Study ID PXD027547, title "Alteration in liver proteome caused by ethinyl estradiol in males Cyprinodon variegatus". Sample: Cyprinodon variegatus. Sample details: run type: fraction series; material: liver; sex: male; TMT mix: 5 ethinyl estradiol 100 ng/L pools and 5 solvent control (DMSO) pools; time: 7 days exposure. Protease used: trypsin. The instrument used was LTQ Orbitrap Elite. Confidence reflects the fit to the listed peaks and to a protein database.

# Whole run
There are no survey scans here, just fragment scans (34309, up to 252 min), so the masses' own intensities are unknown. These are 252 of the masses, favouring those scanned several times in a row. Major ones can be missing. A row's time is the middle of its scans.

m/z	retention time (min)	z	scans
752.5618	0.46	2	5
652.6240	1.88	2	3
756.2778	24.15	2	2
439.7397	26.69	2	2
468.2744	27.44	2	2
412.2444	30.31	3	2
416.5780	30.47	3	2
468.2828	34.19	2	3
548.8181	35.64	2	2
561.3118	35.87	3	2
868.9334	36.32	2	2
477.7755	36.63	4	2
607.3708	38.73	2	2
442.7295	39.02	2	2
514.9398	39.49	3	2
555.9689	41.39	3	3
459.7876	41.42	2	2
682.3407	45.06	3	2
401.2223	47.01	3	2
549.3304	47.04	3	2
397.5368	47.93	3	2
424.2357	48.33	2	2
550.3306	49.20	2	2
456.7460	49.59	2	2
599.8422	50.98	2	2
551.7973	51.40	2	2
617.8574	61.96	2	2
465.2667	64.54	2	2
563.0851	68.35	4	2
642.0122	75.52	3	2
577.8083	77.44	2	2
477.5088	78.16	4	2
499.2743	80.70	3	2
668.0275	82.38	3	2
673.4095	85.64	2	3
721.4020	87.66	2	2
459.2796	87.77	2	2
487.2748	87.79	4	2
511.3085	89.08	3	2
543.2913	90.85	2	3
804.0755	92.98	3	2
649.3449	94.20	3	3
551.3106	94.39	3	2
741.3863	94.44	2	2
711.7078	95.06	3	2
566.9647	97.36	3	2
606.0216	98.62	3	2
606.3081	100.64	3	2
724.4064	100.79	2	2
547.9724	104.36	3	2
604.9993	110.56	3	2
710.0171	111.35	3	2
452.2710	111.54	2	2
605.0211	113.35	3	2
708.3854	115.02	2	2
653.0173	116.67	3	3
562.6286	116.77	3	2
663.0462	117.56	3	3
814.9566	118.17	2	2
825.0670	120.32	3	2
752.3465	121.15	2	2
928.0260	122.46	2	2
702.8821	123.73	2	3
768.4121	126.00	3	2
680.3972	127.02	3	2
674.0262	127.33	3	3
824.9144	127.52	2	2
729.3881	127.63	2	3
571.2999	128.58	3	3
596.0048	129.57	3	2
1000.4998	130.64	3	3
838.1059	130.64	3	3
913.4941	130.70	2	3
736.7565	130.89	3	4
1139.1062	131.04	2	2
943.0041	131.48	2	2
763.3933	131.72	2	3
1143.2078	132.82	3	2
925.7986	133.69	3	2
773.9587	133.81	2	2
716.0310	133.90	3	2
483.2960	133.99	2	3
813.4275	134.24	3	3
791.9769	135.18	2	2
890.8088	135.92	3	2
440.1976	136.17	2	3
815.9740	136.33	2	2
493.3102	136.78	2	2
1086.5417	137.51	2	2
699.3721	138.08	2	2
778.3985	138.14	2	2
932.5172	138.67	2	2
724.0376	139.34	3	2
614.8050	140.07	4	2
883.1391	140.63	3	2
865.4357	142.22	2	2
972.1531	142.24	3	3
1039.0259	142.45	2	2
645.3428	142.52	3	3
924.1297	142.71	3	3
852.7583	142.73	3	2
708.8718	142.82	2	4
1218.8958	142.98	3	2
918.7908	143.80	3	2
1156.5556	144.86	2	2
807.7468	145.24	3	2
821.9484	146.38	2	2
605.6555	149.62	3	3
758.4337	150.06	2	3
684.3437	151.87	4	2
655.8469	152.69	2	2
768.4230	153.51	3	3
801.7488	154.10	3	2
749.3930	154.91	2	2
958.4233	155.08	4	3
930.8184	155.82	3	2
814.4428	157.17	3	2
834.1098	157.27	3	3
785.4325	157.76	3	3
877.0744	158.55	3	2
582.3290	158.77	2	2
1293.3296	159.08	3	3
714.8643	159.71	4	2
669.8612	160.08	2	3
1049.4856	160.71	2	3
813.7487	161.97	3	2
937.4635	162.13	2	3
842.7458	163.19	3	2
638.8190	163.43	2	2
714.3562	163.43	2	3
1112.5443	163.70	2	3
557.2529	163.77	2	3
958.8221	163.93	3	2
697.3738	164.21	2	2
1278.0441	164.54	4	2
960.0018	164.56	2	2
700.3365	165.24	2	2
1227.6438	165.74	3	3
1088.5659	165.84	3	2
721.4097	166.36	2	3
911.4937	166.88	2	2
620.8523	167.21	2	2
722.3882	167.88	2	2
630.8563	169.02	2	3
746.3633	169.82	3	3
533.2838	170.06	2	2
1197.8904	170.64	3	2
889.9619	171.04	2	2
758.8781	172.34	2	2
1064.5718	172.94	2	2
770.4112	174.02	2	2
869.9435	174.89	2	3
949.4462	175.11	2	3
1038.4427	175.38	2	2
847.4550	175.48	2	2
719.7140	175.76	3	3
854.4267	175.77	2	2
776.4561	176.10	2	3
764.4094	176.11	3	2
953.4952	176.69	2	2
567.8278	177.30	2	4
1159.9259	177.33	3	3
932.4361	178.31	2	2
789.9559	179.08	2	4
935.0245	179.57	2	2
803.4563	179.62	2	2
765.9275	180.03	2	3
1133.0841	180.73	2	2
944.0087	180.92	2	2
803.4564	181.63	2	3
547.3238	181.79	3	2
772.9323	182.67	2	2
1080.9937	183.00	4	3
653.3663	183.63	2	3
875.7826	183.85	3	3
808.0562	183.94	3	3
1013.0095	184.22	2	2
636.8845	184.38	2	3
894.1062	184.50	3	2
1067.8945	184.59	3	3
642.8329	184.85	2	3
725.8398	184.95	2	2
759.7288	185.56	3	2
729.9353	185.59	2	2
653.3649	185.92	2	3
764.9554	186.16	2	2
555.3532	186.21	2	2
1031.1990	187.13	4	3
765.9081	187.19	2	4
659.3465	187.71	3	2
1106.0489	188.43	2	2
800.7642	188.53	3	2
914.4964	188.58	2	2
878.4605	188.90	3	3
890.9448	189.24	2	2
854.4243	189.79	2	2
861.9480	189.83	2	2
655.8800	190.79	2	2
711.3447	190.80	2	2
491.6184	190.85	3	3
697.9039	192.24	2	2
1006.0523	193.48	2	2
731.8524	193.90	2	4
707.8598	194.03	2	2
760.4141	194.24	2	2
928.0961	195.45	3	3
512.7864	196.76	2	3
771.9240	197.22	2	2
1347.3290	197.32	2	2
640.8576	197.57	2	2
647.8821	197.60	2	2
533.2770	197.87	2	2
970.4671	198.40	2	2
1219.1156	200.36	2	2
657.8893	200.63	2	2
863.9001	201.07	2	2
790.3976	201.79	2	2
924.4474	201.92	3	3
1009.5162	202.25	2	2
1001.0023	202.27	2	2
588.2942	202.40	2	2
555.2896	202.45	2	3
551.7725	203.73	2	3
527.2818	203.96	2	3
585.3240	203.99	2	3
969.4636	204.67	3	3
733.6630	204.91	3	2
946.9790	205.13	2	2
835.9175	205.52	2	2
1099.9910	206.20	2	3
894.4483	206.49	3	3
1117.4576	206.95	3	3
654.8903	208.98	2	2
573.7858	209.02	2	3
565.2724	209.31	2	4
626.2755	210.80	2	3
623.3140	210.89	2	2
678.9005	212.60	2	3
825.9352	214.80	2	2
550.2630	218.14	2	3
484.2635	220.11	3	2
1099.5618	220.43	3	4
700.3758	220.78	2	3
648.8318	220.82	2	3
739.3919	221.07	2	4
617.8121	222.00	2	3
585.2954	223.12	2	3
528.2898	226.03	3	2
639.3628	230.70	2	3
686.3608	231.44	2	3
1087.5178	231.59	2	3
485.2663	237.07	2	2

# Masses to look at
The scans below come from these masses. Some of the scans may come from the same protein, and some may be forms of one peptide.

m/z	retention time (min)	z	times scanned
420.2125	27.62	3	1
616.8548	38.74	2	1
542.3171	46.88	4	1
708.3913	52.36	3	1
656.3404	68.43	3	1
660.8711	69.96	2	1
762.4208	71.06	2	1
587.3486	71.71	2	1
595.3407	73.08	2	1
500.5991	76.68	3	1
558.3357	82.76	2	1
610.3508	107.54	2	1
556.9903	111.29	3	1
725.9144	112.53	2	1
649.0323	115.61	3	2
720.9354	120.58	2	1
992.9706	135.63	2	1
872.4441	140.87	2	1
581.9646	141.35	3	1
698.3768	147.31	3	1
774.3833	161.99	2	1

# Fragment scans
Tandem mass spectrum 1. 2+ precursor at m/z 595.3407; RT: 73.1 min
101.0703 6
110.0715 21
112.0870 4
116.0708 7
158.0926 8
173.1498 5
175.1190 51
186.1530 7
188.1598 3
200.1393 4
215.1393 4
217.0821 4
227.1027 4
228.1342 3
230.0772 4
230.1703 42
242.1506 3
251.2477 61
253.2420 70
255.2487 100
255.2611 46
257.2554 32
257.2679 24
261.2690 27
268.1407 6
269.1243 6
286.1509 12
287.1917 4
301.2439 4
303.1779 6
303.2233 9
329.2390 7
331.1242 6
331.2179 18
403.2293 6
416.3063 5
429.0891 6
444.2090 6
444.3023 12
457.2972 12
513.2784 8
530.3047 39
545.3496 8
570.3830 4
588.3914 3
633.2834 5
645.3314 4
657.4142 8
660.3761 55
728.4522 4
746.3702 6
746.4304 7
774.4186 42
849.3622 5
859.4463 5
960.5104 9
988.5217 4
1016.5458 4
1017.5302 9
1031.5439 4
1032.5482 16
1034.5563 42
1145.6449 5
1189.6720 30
Sequence: (tmt)-TLTDNLQR (99%)
From: CD209 antigen-like protein C (A0A3Q2DIJ8)
Fragment assignments:
175.1190	y1 +R
303.1779	y2 +Q
530.3047	y4 +NL
645.3314	y5 +D
331.2179	b1 +(tmt)-T
444.3023	b2 +L
545.3496	b3 +T
660.3761	b4 +D
774.4186	b5 +N
158.0926	y1-NH3
286.1509	y2-NH3
513.2784	y4-NH3
303.2233	a1
416.3063	a2
1189.6720	p
331.1242	internal TDN
444.2090	internal LTDN
101.0703	immonium Q
112.0870	immonium R-NH3
230.1703	intact tag

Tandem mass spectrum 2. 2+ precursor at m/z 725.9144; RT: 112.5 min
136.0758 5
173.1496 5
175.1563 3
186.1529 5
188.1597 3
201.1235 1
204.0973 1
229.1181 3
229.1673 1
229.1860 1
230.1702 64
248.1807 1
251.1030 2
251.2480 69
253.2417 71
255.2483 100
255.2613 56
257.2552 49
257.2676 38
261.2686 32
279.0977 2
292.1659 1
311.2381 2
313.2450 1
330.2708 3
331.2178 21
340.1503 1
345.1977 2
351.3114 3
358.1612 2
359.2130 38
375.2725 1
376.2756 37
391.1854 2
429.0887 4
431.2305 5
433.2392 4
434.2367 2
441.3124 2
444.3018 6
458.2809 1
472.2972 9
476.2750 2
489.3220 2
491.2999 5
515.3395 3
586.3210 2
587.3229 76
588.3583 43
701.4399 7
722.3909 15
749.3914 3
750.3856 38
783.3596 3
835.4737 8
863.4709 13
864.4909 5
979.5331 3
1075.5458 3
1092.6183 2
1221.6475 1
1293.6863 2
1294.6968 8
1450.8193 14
Sequence: (tmt)-EIDYLPDK(tmt) (99%)
From: Protein-serine/threonine kinase (A0A3Q2E9Q5)
Fragment assignments:
376.2756	y1 +K(tmt)
491.2999	y2 +D
588.3583	y3 +P
701.4399	y4 +L
979.5331	y6 +DY
1092.6183	y7 +I
359.2130	b1 +(tmt)-E
472.2972	b2 +I
587.3229	b3 +D
750.3856	b4 +Y
863.4709	b5 +L
1075.5458	b7 +PD
331.2178	a1
444.3018	a2
722.3909	a4
835.4737	a5
1450.8193	p
136.0758	immonium Y
230.1702	intact tag

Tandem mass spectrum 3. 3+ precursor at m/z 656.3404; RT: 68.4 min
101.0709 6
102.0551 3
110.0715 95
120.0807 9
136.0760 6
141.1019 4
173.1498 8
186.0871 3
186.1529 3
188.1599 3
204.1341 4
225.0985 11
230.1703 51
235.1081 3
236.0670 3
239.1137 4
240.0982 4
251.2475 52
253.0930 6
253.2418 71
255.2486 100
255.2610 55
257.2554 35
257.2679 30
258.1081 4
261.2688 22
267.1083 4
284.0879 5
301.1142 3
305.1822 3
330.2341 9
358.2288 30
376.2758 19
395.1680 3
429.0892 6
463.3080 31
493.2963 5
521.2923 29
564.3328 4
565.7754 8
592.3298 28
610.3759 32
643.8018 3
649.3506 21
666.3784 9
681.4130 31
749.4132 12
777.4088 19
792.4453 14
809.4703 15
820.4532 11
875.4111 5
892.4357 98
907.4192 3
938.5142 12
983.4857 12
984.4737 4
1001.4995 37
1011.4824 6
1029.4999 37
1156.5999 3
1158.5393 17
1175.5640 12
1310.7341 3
Sequence: (tmt)-QYAGQDHEQAFSK(tmt) (99%)
From: Sigma non-opioid intracellular receptor 1 (A0A3Q2DMG6)
Fragment assignments:
376.2758	y1 +K(tmt)
463.3080	y2 +S
610.3759	y3 +F
681.4130	y4 +A
809.4703	y5 +Q
938.5142	y6 +E
358.2288	b1 +(tmt)-Q
521.2923	b2 +Y
592.3298	b3 +A
649.3506	b4 +G
777.4088	b5 +Q
892.4357	b6 +D
1029.4999	b7 +H
1158.5393	b8 +E
643.8018	b9(2+) +Q
792.4453	y5-NH3
875.4111	b6-NH3
1011.4824	b7-H2O
330.2341	a1
493.2963	a2
564.3328	a3
749.4132	a5
1001.4995	a7
186.0871	internal GQ
225.0985	internal DH-CO
235.1081	internal YA
239.1137	internal HE-CO
240.0982	internal EQ-H2O
253.0930	internal DH
258.1081	internal EQ
267.1083	internal HE
301.1142	internal GQD
395.1680	internal HEQ
101.0709	immonium Q
102.0551	immonium E
110.0715	immonium H
120.0807	immonium F
136.0760	immonium Y
230.1703	intact tag

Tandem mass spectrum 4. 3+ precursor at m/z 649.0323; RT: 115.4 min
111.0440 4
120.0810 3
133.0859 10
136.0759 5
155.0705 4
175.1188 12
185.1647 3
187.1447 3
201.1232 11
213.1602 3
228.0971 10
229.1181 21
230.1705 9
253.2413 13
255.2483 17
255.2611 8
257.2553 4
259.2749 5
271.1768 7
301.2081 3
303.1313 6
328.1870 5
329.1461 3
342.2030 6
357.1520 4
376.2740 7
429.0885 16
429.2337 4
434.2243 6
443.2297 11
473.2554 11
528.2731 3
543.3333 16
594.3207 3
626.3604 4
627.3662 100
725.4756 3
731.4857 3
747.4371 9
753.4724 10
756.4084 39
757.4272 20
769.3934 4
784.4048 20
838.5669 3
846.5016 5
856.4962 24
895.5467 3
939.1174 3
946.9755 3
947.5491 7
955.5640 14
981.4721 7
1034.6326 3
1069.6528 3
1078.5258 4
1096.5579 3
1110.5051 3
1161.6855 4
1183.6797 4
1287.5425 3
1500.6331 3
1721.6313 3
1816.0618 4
Sequence: (tmt)-ALEPLLPPDELNHTR as its M+1 isotope (80%)
From: Carnitine O-acetyltransferase b (A0A3Q2DJL6), if the peptide is right
Fragment assignments:
175.1188	y1 +R
769.3934	y6
981.4721	y8 +PD
1078.5258	y9 +P
301.2081	b1 +(tmt)-A
543.3333	b3 +LE
753.4724	b5 +PL
725.4756	a5
230.1705	intact tag

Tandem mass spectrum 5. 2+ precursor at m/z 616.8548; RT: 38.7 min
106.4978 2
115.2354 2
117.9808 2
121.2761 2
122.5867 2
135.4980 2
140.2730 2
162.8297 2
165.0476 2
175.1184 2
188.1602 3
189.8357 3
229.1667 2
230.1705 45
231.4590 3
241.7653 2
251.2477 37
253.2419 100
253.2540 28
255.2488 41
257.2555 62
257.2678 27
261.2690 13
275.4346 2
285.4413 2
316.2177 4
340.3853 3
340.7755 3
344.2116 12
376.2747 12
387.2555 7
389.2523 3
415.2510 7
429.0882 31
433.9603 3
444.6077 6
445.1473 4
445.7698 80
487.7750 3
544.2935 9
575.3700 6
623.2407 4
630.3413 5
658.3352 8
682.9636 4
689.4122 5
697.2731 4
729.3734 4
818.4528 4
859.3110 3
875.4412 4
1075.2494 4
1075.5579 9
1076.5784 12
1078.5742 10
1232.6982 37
Sequence: (tmt)-NAENAQK(tmt) (75%)
From: Ran-specific GTPase-activating protein (A0A3Q2GFB6), if the peptide is right
Fragment assignments:
376.2747	y1 +K(tmt)
575.3700	y3 +AQ
689.4122	y4 +N
818.4528	y5 +E
344.2116	b1 +(tmt)-N
415.2510	b2 +A
544.2935	b3 +E
658.3352	b4 +N
729.3734	b5 +A
316.2177	a1
387.2555	a2
630.3413	a4
1232.6982	p
230.1705	intact tag

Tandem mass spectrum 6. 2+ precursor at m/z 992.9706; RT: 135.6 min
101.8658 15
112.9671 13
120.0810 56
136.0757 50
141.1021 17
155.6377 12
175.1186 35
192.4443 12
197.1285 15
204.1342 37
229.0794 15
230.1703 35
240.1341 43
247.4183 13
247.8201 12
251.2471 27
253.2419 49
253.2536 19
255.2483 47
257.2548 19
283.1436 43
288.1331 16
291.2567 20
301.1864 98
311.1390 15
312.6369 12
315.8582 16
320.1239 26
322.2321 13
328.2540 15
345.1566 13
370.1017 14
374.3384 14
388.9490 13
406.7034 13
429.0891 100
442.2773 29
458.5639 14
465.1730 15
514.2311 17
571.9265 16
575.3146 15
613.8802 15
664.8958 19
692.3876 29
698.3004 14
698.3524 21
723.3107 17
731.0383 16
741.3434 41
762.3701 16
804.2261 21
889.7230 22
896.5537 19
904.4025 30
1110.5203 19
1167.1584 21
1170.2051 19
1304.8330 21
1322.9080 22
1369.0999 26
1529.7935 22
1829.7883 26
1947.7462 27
Sequence: (tmt)-TSC(cam)YYFSEFEPVAR (90%)
From: CD209 antigen-like protein C (A0A3Q2DIJ8)
Fragment assignments:
175.1186	y1 +R
442.2773	y4 +PVA
741.3434	b4
904.4025	b5 +Y
120.0810	immonium F
136.0757	immonium Y
230.1703	intact tag

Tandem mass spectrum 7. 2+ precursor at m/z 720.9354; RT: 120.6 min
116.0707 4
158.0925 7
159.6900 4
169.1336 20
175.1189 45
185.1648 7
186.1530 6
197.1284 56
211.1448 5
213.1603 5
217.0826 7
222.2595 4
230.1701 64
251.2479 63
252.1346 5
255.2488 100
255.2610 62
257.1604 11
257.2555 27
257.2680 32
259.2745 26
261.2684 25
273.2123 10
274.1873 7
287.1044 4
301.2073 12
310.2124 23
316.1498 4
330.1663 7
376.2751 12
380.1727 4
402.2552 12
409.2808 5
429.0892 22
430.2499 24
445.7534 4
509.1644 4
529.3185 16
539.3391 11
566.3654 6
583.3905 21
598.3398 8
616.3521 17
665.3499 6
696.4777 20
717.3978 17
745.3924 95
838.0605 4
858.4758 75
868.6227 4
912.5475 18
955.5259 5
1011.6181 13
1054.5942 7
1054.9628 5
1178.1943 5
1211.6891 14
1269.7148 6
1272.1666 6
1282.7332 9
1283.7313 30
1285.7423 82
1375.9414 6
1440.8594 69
Sequence: (tmt)-AEVSELPVIVR (99%)
From: Glycine--tRNA ligase (A0A3Q2CK21)
Fragment assignments:
175.1189	y1 +R
274.1873	y2 +V
583.3905	y5 +PVI
696.4777	y6 +L
912.5475	y8 +SE
1011.6181	y9 +V
301.2073	b1 +(tmt)-A
430.2499	b2 +E
529.3185	b3 +V
616.3521	b4 +S
745.3924	b5 +E
858.4758	b6 +L
955.5259	b7 +P
1054.5942	b8 +V
158.0925	y1-NH3
257.1604	y2-NH3
566.3654	y5-NH3
598.3398	b4-H2O
273.2123	a1
402.2552	a2
717.3978	a5
1440.8594	p
310.2124	internal LPV
316.1498	internal EVS
330.1663	internal SEL
409.2808	internal PVIV
230.1701	intact tag

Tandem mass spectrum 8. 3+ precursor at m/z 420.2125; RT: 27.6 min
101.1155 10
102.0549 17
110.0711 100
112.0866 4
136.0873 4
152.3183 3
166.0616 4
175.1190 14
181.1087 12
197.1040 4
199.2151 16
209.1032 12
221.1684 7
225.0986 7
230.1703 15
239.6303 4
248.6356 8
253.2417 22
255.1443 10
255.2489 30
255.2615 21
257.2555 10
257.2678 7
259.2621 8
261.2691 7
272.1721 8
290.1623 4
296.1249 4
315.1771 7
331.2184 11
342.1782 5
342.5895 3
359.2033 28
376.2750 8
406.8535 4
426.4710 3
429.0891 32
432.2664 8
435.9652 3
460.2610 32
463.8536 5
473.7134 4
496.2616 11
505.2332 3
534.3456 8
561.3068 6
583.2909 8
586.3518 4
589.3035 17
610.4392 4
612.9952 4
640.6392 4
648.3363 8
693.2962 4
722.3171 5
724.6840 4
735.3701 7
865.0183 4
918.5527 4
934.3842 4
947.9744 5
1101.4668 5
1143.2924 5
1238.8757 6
Sequence: (tmt)-TEESSHSPR (99%)
From: CD209 antigen-like protein C (A0A3Q2DIJ8)
Fragment assignments:
175.1190	y1 +R
272.1721	y2 +P
359.2033	y3 +S
496.2616	y4 +H
248.6356	y4(2+)
583.2909	y5 +S
331.2184	b1 +(tmt)-T
460.2610	b2 +E
589.3035	b3 +E
255.1443	y2-NH3
342.1782	y3-NH3
239.6303	y4-H2O(2+)
432.2664	a2
561.3068	a3
197.1040	internal SH-CO
225.0986	internal SH
102.0549	immonium E
110.0711	immonium H
112.0866	immonium R-NH3
230.1703	intact tag

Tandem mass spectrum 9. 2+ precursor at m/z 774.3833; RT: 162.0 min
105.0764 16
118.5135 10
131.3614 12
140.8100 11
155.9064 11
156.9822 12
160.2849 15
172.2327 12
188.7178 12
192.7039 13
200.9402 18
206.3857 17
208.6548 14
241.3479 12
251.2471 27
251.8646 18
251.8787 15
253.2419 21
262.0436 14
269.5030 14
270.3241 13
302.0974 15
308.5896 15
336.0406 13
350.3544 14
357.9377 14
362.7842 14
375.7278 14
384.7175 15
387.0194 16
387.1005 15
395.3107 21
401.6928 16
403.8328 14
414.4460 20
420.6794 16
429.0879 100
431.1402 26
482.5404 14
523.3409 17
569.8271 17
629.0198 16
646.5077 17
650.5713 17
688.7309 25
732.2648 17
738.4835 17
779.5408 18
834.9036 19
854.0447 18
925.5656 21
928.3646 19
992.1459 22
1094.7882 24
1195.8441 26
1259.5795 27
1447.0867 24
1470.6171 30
Sequence: (ac)-GSDEAYNFVFK(tmt) (35%)
From: Ras-related protein Rab-25 (A0A3Q2G3I2), if the peptide is right
Fragment assignments:
523.3409	y2 +FK(tmt)
302.0974	b3 +(ac)-GSD
431.1402	b4 +E

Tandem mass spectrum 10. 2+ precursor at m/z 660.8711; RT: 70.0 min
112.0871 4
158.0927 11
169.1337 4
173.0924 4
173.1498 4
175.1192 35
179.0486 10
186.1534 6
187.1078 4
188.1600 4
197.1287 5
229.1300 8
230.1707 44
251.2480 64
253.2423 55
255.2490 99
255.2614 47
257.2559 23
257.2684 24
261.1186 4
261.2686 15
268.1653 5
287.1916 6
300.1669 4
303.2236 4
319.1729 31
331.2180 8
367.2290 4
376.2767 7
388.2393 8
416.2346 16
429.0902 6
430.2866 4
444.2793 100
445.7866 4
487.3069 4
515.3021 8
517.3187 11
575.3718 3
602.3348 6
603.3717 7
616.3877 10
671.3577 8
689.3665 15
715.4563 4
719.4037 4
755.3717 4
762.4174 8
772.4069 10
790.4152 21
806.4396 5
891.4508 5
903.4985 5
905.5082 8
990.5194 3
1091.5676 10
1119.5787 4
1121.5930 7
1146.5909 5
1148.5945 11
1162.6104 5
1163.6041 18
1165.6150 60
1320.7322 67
Sequence: (tmt)-TVSVVTADGSR (90%)
From: Low density lipoprotein receptor a (A0A3Q2D2R2)
Fragment assignments:
175.1192	y1 +R
319.1729	y3 +GS
891.4508	y9
990.5194	y10 +V
331.2180	b1 +(tmt)-T
430.2866	b2 +V
517.3187	b3 +S
616.3877	b4 +V
715.4563	b5 +V
158.0927	y1-NH3
303.2236	a1
1320.7322	p
112.0871	immonium R-NH3
230.1707	intact tag

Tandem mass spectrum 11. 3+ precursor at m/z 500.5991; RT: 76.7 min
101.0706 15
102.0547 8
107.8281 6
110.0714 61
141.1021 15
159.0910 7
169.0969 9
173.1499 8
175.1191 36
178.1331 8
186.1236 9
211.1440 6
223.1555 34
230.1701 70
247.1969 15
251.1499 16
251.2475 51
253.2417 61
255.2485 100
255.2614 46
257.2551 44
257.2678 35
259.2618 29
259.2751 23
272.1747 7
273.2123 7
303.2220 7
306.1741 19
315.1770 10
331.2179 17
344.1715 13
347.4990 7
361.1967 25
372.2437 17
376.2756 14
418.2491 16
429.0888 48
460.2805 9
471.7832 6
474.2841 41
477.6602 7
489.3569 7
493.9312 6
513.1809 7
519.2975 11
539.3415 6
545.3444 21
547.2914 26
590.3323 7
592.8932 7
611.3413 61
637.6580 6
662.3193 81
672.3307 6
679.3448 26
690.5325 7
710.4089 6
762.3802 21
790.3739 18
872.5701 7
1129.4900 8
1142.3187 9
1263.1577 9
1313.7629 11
Sequence: (tmt)-TSEDQVHIWR (99%)
From: Low density lipoprotein receptor a (A0A3Q2D2R2)
Fragment assignments:
175.1191	y1 +R
361.1967	y2 +W
474.2841	y3 +I
611.3413	y4 +H
306.1741	y4(2+)
710.4089	y5 +V
331.2179	b1 +(tmt)-T
418.2491	b2 +S
547.2914	b3 +E
662.3193	b4 +D
790.3739	b5 +Q
344.1715	y2-NH3
303.2220	a1
519.2975	a3
762.3802	a5
101.0706	immonium Q
102.0547	immonium E
110.0714	immonium H
159.0910	immonium W
230.1701	intact tag

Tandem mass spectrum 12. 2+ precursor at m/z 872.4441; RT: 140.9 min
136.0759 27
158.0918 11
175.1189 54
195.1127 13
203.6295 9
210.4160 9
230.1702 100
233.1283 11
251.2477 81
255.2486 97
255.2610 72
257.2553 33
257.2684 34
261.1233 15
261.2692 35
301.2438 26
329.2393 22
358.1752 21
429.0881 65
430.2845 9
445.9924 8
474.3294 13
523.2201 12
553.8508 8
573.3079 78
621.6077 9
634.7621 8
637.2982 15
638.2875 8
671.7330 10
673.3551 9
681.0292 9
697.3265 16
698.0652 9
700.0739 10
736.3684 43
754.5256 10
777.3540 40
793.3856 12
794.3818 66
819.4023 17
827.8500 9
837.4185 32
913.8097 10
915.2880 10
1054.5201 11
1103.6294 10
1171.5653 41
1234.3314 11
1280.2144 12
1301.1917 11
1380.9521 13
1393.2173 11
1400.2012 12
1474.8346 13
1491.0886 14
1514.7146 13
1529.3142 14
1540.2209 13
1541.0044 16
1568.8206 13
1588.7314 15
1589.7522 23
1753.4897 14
Sequence: (tmt)-VEDYTLPPYFDR (99%)
From: Cytochrome c oxidase subunit 4 (A0A3Q2EFQ3)
Fragment assignments:
175.1189	y1 +R
697.3265	y5
794.3818	y6 +P
1171.5653	y9 +YTL
329.2393	b1 +(tmt)-V
573.3079	b3 +ED
736.3684	b4 +Y
837.4185	b5 +T
158.0918	y1-NH3
777.3540	y6-NH3
819.4023	b5-H2O
301.2438	a1
430.2845	a2
358.1752	internal PPY
523.2201	internal PYFD
136.0759	immonium Y
230.1702	intact tag

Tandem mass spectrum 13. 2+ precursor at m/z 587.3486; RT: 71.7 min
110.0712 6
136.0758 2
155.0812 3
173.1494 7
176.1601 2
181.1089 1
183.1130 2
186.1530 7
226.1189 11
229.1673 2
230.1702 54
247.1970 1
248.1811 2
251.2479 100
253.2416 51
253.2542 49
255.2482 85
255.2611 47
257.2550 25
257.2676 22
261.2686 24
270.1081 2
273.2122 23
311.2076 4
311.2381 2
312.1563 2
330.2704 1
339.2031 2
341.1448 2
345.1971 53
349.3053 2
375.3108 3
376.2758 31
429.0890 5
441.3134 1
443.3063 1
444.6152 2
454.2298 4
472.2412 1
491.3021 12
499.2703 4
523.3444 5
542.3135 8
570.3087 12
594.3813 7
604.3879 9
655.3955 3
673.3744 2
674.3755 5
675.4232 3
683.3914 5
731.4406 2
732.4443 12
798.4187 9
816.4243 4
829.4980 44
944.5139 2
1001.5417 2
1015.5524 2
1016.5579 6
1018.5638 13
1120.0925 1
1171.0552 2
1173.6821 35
Sequence: (tmt)-DPGAIDK(tmt) (99%)
From: Protein S100 (A0A3Q2EBS5)
Fragment assignments:
376.2758	y1 +K(tmt)
491.3021	y2 +D
604.3879	y3 +I
675.4232	y4 +A
732.4443	y5 +G
829.4980	y6 +P
345.1971	b1 +(tmt)-D
499.2703	b3 +PG
570.3087	b4 +A
683.3914	b5 +I
798.4187	b6 +D
542.3135	a4
655.3955	a5
1173.6821	p
226.1189	internal PGA
339.2031	internal PGAI
454.2298	internal PGAID
230.1702	intact tag

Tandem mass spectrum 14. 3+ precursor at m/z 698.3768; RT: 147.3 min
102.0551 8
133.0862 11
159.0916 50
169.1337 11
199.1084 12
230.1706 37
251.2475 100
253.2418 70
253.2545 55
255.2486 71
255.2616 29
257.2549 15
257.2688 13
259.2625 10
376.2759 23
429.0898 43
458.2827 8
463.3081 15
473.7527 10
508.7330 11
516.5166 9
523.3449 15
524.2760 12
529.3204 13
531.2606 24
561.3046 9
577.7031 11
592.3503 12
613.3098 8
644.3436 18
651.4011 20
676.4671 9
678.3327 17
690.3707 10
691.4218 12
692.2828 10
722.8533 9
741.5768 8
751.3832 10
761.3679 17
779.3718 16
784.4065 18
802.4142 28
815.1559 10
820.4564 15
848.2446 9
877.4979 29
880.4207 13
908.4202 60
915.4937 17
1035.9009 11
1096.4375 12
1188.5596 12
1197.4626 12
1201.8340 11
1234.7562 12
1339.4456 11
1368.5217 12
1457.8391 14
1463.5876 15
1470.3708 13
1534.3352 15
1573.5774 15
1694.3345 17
Sequence: (tmt)-DLAN(deam)GTLTWAEVESK(tmt) (99%)
From: Glycine--tRNA ligase (A0A3Q2CK21)
Fragment assignments:
376.2759	y1 +K(tmt)
463.3081	y2 +S
592.3503	y3 +E
691.4218	y4 +V
820.4564	y5 +E
458.2827	b2 +(tmt)-DL
529.3204	b3 +A
644.3436	b4 +N(deam)
802.4142	b6 +GT
915.4937	b7 +L
784.4065	b6-H2O
102.0551	immonium E
159.0916	immonium W
230.1706	intact tag

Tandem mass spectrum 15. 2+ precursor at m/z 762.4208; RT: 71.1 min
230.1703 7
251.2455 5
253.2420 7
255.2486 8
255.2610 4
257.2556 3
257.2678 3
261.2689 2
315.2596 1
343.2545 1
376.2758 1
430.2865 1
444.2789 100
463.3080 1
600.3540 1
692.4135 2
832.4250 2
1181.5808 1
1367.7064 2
Sequence: (tmt)-LSASEDSAASK(tmt) (90%)
From: Uncharacterized protein (A0A3Q2DHF5)
Fragment assignments:
376.2758	y1 +K(tmt)
463.3080	y2 +S
692.4135	y5 +SAA
1181.5808	y10
343.2545	b1 +(tmt)-L
430.2865	b2 +S
832.4250	b6
315.2596	a1
230.1703	intact tag

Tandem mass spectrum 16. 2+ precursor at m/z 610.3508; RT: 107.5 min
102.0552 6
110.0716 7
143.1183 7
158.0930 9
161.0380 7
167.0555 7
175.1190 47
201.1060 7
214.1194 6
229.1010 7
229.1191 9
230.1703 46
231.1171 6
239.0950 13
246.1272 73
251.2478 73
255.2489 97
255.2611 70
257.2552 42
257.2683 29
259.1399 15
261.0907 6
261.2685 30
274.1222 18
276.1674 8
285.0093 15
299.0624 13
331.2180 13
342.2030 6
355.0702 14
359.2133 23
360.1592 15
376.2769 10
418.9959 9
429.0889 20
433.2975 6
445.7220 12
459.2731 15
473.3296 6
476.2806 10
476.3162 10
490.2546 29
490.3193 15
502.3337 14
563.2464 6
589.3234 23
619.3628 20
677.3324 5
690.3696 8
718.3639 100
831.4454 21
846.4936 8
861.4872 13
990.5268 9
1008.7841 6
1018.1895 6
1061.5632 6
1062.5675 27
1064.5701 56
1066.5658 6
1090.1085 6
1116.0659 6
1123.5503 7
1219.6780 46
Sequence: (tmt)-EMVEIITR (99%)
From: Mitochondrial-processing peptidase subunit alpha (A0A3Q2DGG2)
Fragment assignments:
175.1190	y1 +R
276.1674	y2 +T
502.3337	y4 +II
861.4872	y7 +MVE
359.2133	b1 +(tmt)-E
490.2546	b2 +M
589.3234	b3 +V
718.3639	b4 +E
831.4454	b5 +I
158.0930	y1-NH3
259.1399	y2-NH3
331.2180	a1
690.3696	a4
342.2030	internal VEI
360.1592	internal MVE
102.0552	immonium E
230.1703	intact tag

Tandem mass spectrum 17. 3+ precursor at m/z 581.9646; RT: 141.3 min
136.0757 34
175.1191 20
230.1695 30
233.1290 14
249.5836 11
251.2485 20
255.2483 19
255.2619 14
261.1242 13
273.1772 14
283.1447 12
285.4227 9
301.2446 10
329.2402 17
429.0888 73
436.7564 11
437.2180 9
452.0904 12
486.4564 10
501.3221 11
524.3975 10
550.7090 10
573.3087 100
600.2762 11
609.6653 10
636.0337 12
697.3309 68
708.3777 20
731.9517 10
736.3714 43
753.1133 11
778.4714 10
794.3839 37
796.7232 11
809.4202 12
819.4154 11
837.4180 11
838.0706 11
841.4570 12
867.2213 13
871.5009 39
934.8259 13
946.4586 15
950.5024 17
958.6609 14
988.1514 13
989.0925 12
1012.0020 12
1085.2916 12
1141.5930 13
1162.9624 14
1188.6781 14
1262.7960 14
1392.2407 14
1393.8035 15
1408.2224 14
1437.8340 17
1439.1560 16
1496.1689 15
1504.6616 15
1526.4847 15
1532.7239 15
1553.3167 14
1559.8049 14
The same neutral mass as scan 12, in a different charge state and at about the same time. Shared peaks include that scan's b1, b3, b4, b5, y1, y5 and y6.
Sequence: (tmt)-VEDYTLPPYFDR (99%)
From: Cytochrome c oxidase subunit 4 (A0A3Q2EFQ3)
Fragment assignments:
175.1191	y1 +R
437.2180	y3 +FD
600.2762	y4 +Y
697.3309	y5 +P
794.3839	y6 +P
329.2402	b1 +(tmt)-V
573.3087	b3 +ED
736.3714	b4 +Y
837.4180	b5 +T
950.5024	b6 +L
819.4154	b5-H2O
301.2446	a1
708.3777	a4
809.4202	a5
136.0757	immonium Y
230.1695	intact tag

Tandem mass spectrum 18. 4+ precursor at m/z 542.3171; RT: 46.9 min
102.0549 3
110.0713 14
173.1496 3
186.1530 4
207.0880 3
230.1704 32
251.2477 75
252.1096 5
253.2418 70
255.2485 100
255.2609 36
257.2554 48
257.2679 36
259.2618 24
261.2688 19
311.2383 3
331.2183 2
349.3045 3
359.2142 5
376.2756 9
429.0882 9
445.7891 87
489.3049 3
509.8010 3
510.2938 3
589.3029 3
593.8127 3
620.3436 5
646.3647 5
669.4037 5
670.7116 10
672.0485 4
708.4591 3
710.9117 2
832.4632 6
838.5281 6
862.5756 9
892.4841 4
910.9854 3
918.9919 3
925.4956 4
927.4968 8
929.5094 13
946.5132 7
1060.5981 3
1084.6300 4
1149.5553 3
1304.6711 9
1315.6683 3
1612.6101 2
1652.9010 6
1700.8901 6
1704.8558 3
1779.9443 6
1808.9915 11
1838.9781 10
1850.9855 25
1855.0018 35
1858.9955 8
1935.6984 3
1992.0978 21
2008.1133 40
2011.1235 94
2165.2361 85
Sequence: (tmt)-ETEK(tmt)NEDEK(tmt)K(tmt) (90%)
From: Ran-specific GTPase-activating protein (A0A3Q2GFB6)
Fragment assignments:
376.2756	y1 +K(tmt)
862.5756	y3 +EK(tmt)
489.3049	y4(2+) +D
359.2142	b1 +(tmt)-E
589.3029	b3 +TE
1060.5981	b5 +K(tmt)N
1304.6711	b7 +ED
331.2183	a1
102.0549	immonium E
230.1704	intact tag

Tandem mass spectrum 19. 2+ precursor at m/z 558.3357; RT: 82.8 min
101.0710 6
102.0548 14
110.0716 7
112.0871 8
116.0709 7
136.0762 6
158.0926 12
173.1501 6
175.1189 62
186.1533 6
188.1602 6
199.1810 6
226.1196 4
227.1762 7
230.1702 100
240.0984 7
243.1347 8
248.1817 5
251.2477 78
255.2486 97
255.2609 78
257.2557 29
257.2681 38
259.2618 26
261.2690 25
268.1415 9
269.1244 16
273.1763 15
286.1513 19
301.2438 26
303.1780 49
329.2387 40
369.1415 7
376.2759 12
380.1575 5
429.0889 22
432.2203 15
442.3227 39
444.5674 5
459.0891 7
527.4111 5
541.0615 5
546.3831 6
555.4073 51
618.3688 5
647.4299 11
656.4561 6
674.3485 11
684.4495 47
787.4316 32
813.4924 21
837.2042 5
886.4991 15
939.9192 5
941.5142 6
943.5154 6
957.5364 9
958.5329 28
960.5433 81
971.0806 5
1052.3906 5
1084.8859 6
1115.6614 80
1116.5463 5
Sequence: (tmt)-VLLEEQR (80%)
From: Cingulin (A0A3Q2EKF1), if the peptide is right
Fragment assignments:
175.1189	y1 +R
303.1780	y2 +Q
432.2203	y3 +E
674.3485	y5 +LE
787.4316	y6 +L
329.2387	b1 +(tmt)-V
442.3227	b2 +L
555.4073	b3 +L
684.4495	b4 +E
813.4924	b5 +E
158.0926	y1-NH3
286.1513	y2-NH3
301.2438	a1
527.4111	a3
656.4561	a4
1115.6614	p
101.0710	immonium Q
102.0548	immonium E
112.0871	immonium R-NH3
230.1702	intact tag

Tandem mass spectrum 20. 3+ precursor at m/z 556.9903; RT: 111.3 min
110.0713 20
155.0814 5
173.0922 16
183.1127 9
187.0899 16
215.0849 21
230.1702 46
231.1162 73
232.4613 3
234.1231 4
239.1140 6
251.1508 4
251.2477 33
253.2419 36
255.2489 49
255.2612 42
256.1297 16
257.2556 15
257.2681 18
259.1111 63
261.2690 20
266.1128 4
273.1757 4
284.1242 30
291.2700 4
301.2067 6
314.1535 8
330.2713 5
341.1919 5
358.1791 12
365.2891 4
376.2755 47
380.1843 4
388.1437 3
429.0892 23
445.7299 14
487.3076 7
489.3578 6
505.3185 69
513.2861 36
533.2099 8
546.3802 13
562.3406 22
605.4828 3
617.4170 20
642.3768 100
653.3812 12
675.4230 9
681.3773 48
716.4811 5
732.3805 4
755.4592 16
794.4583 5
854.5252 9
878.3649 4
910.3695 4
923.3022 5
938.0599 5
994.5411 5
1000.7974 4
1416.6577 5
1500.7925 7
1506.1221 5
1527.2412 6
Sequence: (tmt)-APDPAIAEIGEK(tmt) (99%)
From: Nucleotide binding protein 1 (MinD homolog, E. coli) (NUBP1, A0A3Q2EDT0)
Fragment assignments:
376.2755	y1 +K(tmt)
505.3185	y2 +E
562.3406	y3 +G
675.4230	y4 +I
301.2067	b1 +(tmt)-A
513.2861	b3 +PD
681.3773	b5 +PA
794.4583	b6 +I
994.5411	b8 +AE
487.3076	y2-H2O
653.3812	a5
284.1242	internal DPA
230.1702	intact tag

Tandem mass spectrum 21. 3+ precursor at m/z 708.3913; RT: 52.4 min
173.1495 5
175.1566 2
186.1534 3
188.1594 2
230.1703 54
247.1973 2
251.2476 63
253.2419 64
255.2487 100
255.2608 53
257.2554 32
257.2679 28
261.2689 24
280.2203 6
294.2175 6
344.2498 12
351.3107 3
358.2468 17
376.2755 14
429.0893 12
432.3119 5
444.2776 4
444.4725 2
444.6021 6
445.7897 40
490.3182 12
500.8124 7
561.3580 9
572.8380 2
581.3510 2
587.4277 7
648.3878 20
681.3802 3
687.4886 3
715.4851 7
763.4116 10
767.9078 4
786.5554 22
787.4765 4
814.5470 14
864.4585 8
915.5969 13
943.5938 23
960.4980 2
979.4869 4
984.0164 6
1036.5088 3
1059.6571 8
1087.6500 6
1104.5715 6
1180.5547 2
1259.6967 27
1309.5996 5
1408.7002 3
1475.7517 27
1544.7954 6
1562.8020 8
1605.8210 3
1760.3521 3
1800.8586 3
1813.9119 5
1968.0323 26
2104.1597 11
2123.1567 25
Sequence: (tmt)-K(tmt)QVEGSGDTDSANK(tmt) (99%)
From: Ran-specific GTPase-activating protein (A0A3Q2GFB6)
Fragment assignments:
376.2755	y1 +K(tmt)
490.3182	y2 +N
561.3580	y3 +A
648.3878	y4 +S
763.4116	y5 +D
864.4585	y6 +T
979.4869	y7 +D
1036.5088	y8 +G
1180.5547	y10 +GS
1309.5996	y11 +E
587.4277	b1 +(tmt)-K(tmt)
294.2175	b1(2+)
715.4851	b2 +Q
358.2468	b2(2+)
814.5470	b3 +V
943.5938	b4 +E
500.8124	b5(2+) +G
1087.6500	b6 +S
572.8380	b7(2+) +G
1259.6967	b8 +D
1562.8020	b11 +TDS
1544.7954	b11-H2O
687.4886	a2
786.5554	a3
915.5969	a4
1059.6571	a6
2123.1567	p
230.1703	intact tag

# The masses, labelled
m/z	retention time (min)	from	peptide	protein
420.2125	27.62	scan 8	(tmt)-TEESSHSPR	CD209 antigen-like protein C (A0A3Q2DIJ8)
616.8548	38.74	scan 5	(tmt)-NAENAQK(tmt) (uncertain)	Ran-specific GTPase-activating protein (A0A3Q2GFB6), if the peptide is right
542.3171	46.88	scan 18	(tmt)-ETEK(tmt)NEDEK(tmt)K(tmt)	Ran-specific GTPase-activating protein (A0A3Q2GFB6)
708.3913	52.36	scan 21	(tmt)-K(tmt)QVEGSGDTDSANK(tmt)	Ran-specific GTPase-activating protein (A0A3Q2GFB6)
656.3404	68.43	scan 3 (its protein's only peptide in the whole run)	(tmt)-QYAGQDHEQAFSK(tmt)	Sigma non-opioid intracellular receptor 1 (A0A3Q2DMG6) (rests on one peptide)
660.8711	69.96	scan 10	(tmt)-TVSVVTADGSR	Low density lipoprotein receptor a (A0A3Q2D2R2)
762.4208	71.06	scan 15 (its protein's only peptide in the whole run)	(tmt)-LSASEDSAASK(tmt)	Uncharacterized protein (A0A3Q2DHF5) (rests on one peptide)
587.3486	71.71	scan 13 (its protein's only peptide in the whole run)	(tmt)-DPGAIDK(tmt)	Protein S100 (A0A3Q2EBS5) (rests on one peptide)
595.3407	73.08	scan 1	(tmt)-TLTDNLQR	CD209 antigen-like protein C (A0A3Q2DIJ8)
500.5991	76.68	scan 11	(tmt)-TSEDQVHIWR	Low density lipoprotein receptor a (A0A3Q2D2R2)
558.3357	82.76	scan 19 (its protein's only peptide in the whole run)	(tmt)-VLLEEQR (uncertain)	Cingulin (A0A3Q2EKF1), if the peptide is right (rests on one peptide)
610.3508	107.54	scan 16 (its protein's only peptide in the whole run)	(tmt)-EMVEIITR	Mitochondrial-processing peptidase subunit alpha (A0A3Q2DGG2) (rests on one peptide)
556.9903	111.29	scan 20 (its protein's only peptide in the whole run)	(tmt)-APDPAIAEIGEK(tmt)	NUBP1 (rests on one peptide)
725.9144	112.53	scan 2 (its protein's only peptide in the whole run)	(tmt)-EIDYLPDK(tmt)	Protein-serine/threonine kinase (A0A3Q2E9Q5) (rests on one peptide)
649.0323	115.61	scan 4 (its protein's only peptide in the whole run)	(tmt)-ALEPLLPPDELNHTR as its M+1 isotope (uncertain)	Carnitine O-acetyltransferase b (A0A3Q2DJL6), if the peptide is right (rests on one peptide)
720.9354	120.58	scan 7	(tmt)-AEVSELPVIVR	Glycine--tRNA ligase (A0A3Q2CK21)
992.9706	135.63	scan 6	(tmt)-TSC(cam)YYFSEFEPVAR	CD209 antigen-like protein C (A0A3Q2DIJ8)
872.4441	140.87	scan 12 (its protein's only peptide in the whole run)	(tmt)-VEDYTLPPYFDR	Cytochrome c oxidase subunit 4 (A0A3Q2EFQ3) (rests on one peptide)
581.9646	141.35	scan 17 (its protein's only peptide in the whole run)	(tmt)-VEDYTLPPYFDR	Cytochrome c oxidase subunit 4 (A0A3Q2EFQ3) (rests on one peptide)
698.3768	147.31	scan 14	(tmt)-DLAN(deam)GTLTWAEVESK(tmt)	Glycine--tRNA ligase (A0A3Q2CK21)
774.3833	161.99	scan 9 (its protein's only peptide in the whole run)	(ac)-GSDEAYNFVFK(tmt) (only a guess)	Ras-related protein Rab-25 (A0A3Q2G3I2), if the peptide is right (rests on one peptide)

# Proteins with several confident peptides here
- Scans 1, 6 and 8: 3 peptides of CD209 antigen-like protein C (A0A3Q2DIJ8). These scans cover residues 13-21, 124-131 and 166-179 of its 302 residues.
- Scans 7 and 14: 2 peptides of Glycine--tRNA ligase (A0A3Q2CK21). These scans cover residues 709-734 of its 751 residues.
- Scans 10 and 11: 2 peptides of Low density lipoprotein receptor a (A0A3Q2D2R2). These scans cover residues 491-501 and 836-845 of its 859 residues.
- Scans 18 and 21: 2 peptides of Ran-specific GTPase-activating protein (A0A3Q2GFB6). These scans cover residues 163-176 and 201-210 of its 218 residues. Scan 5 may belong here too.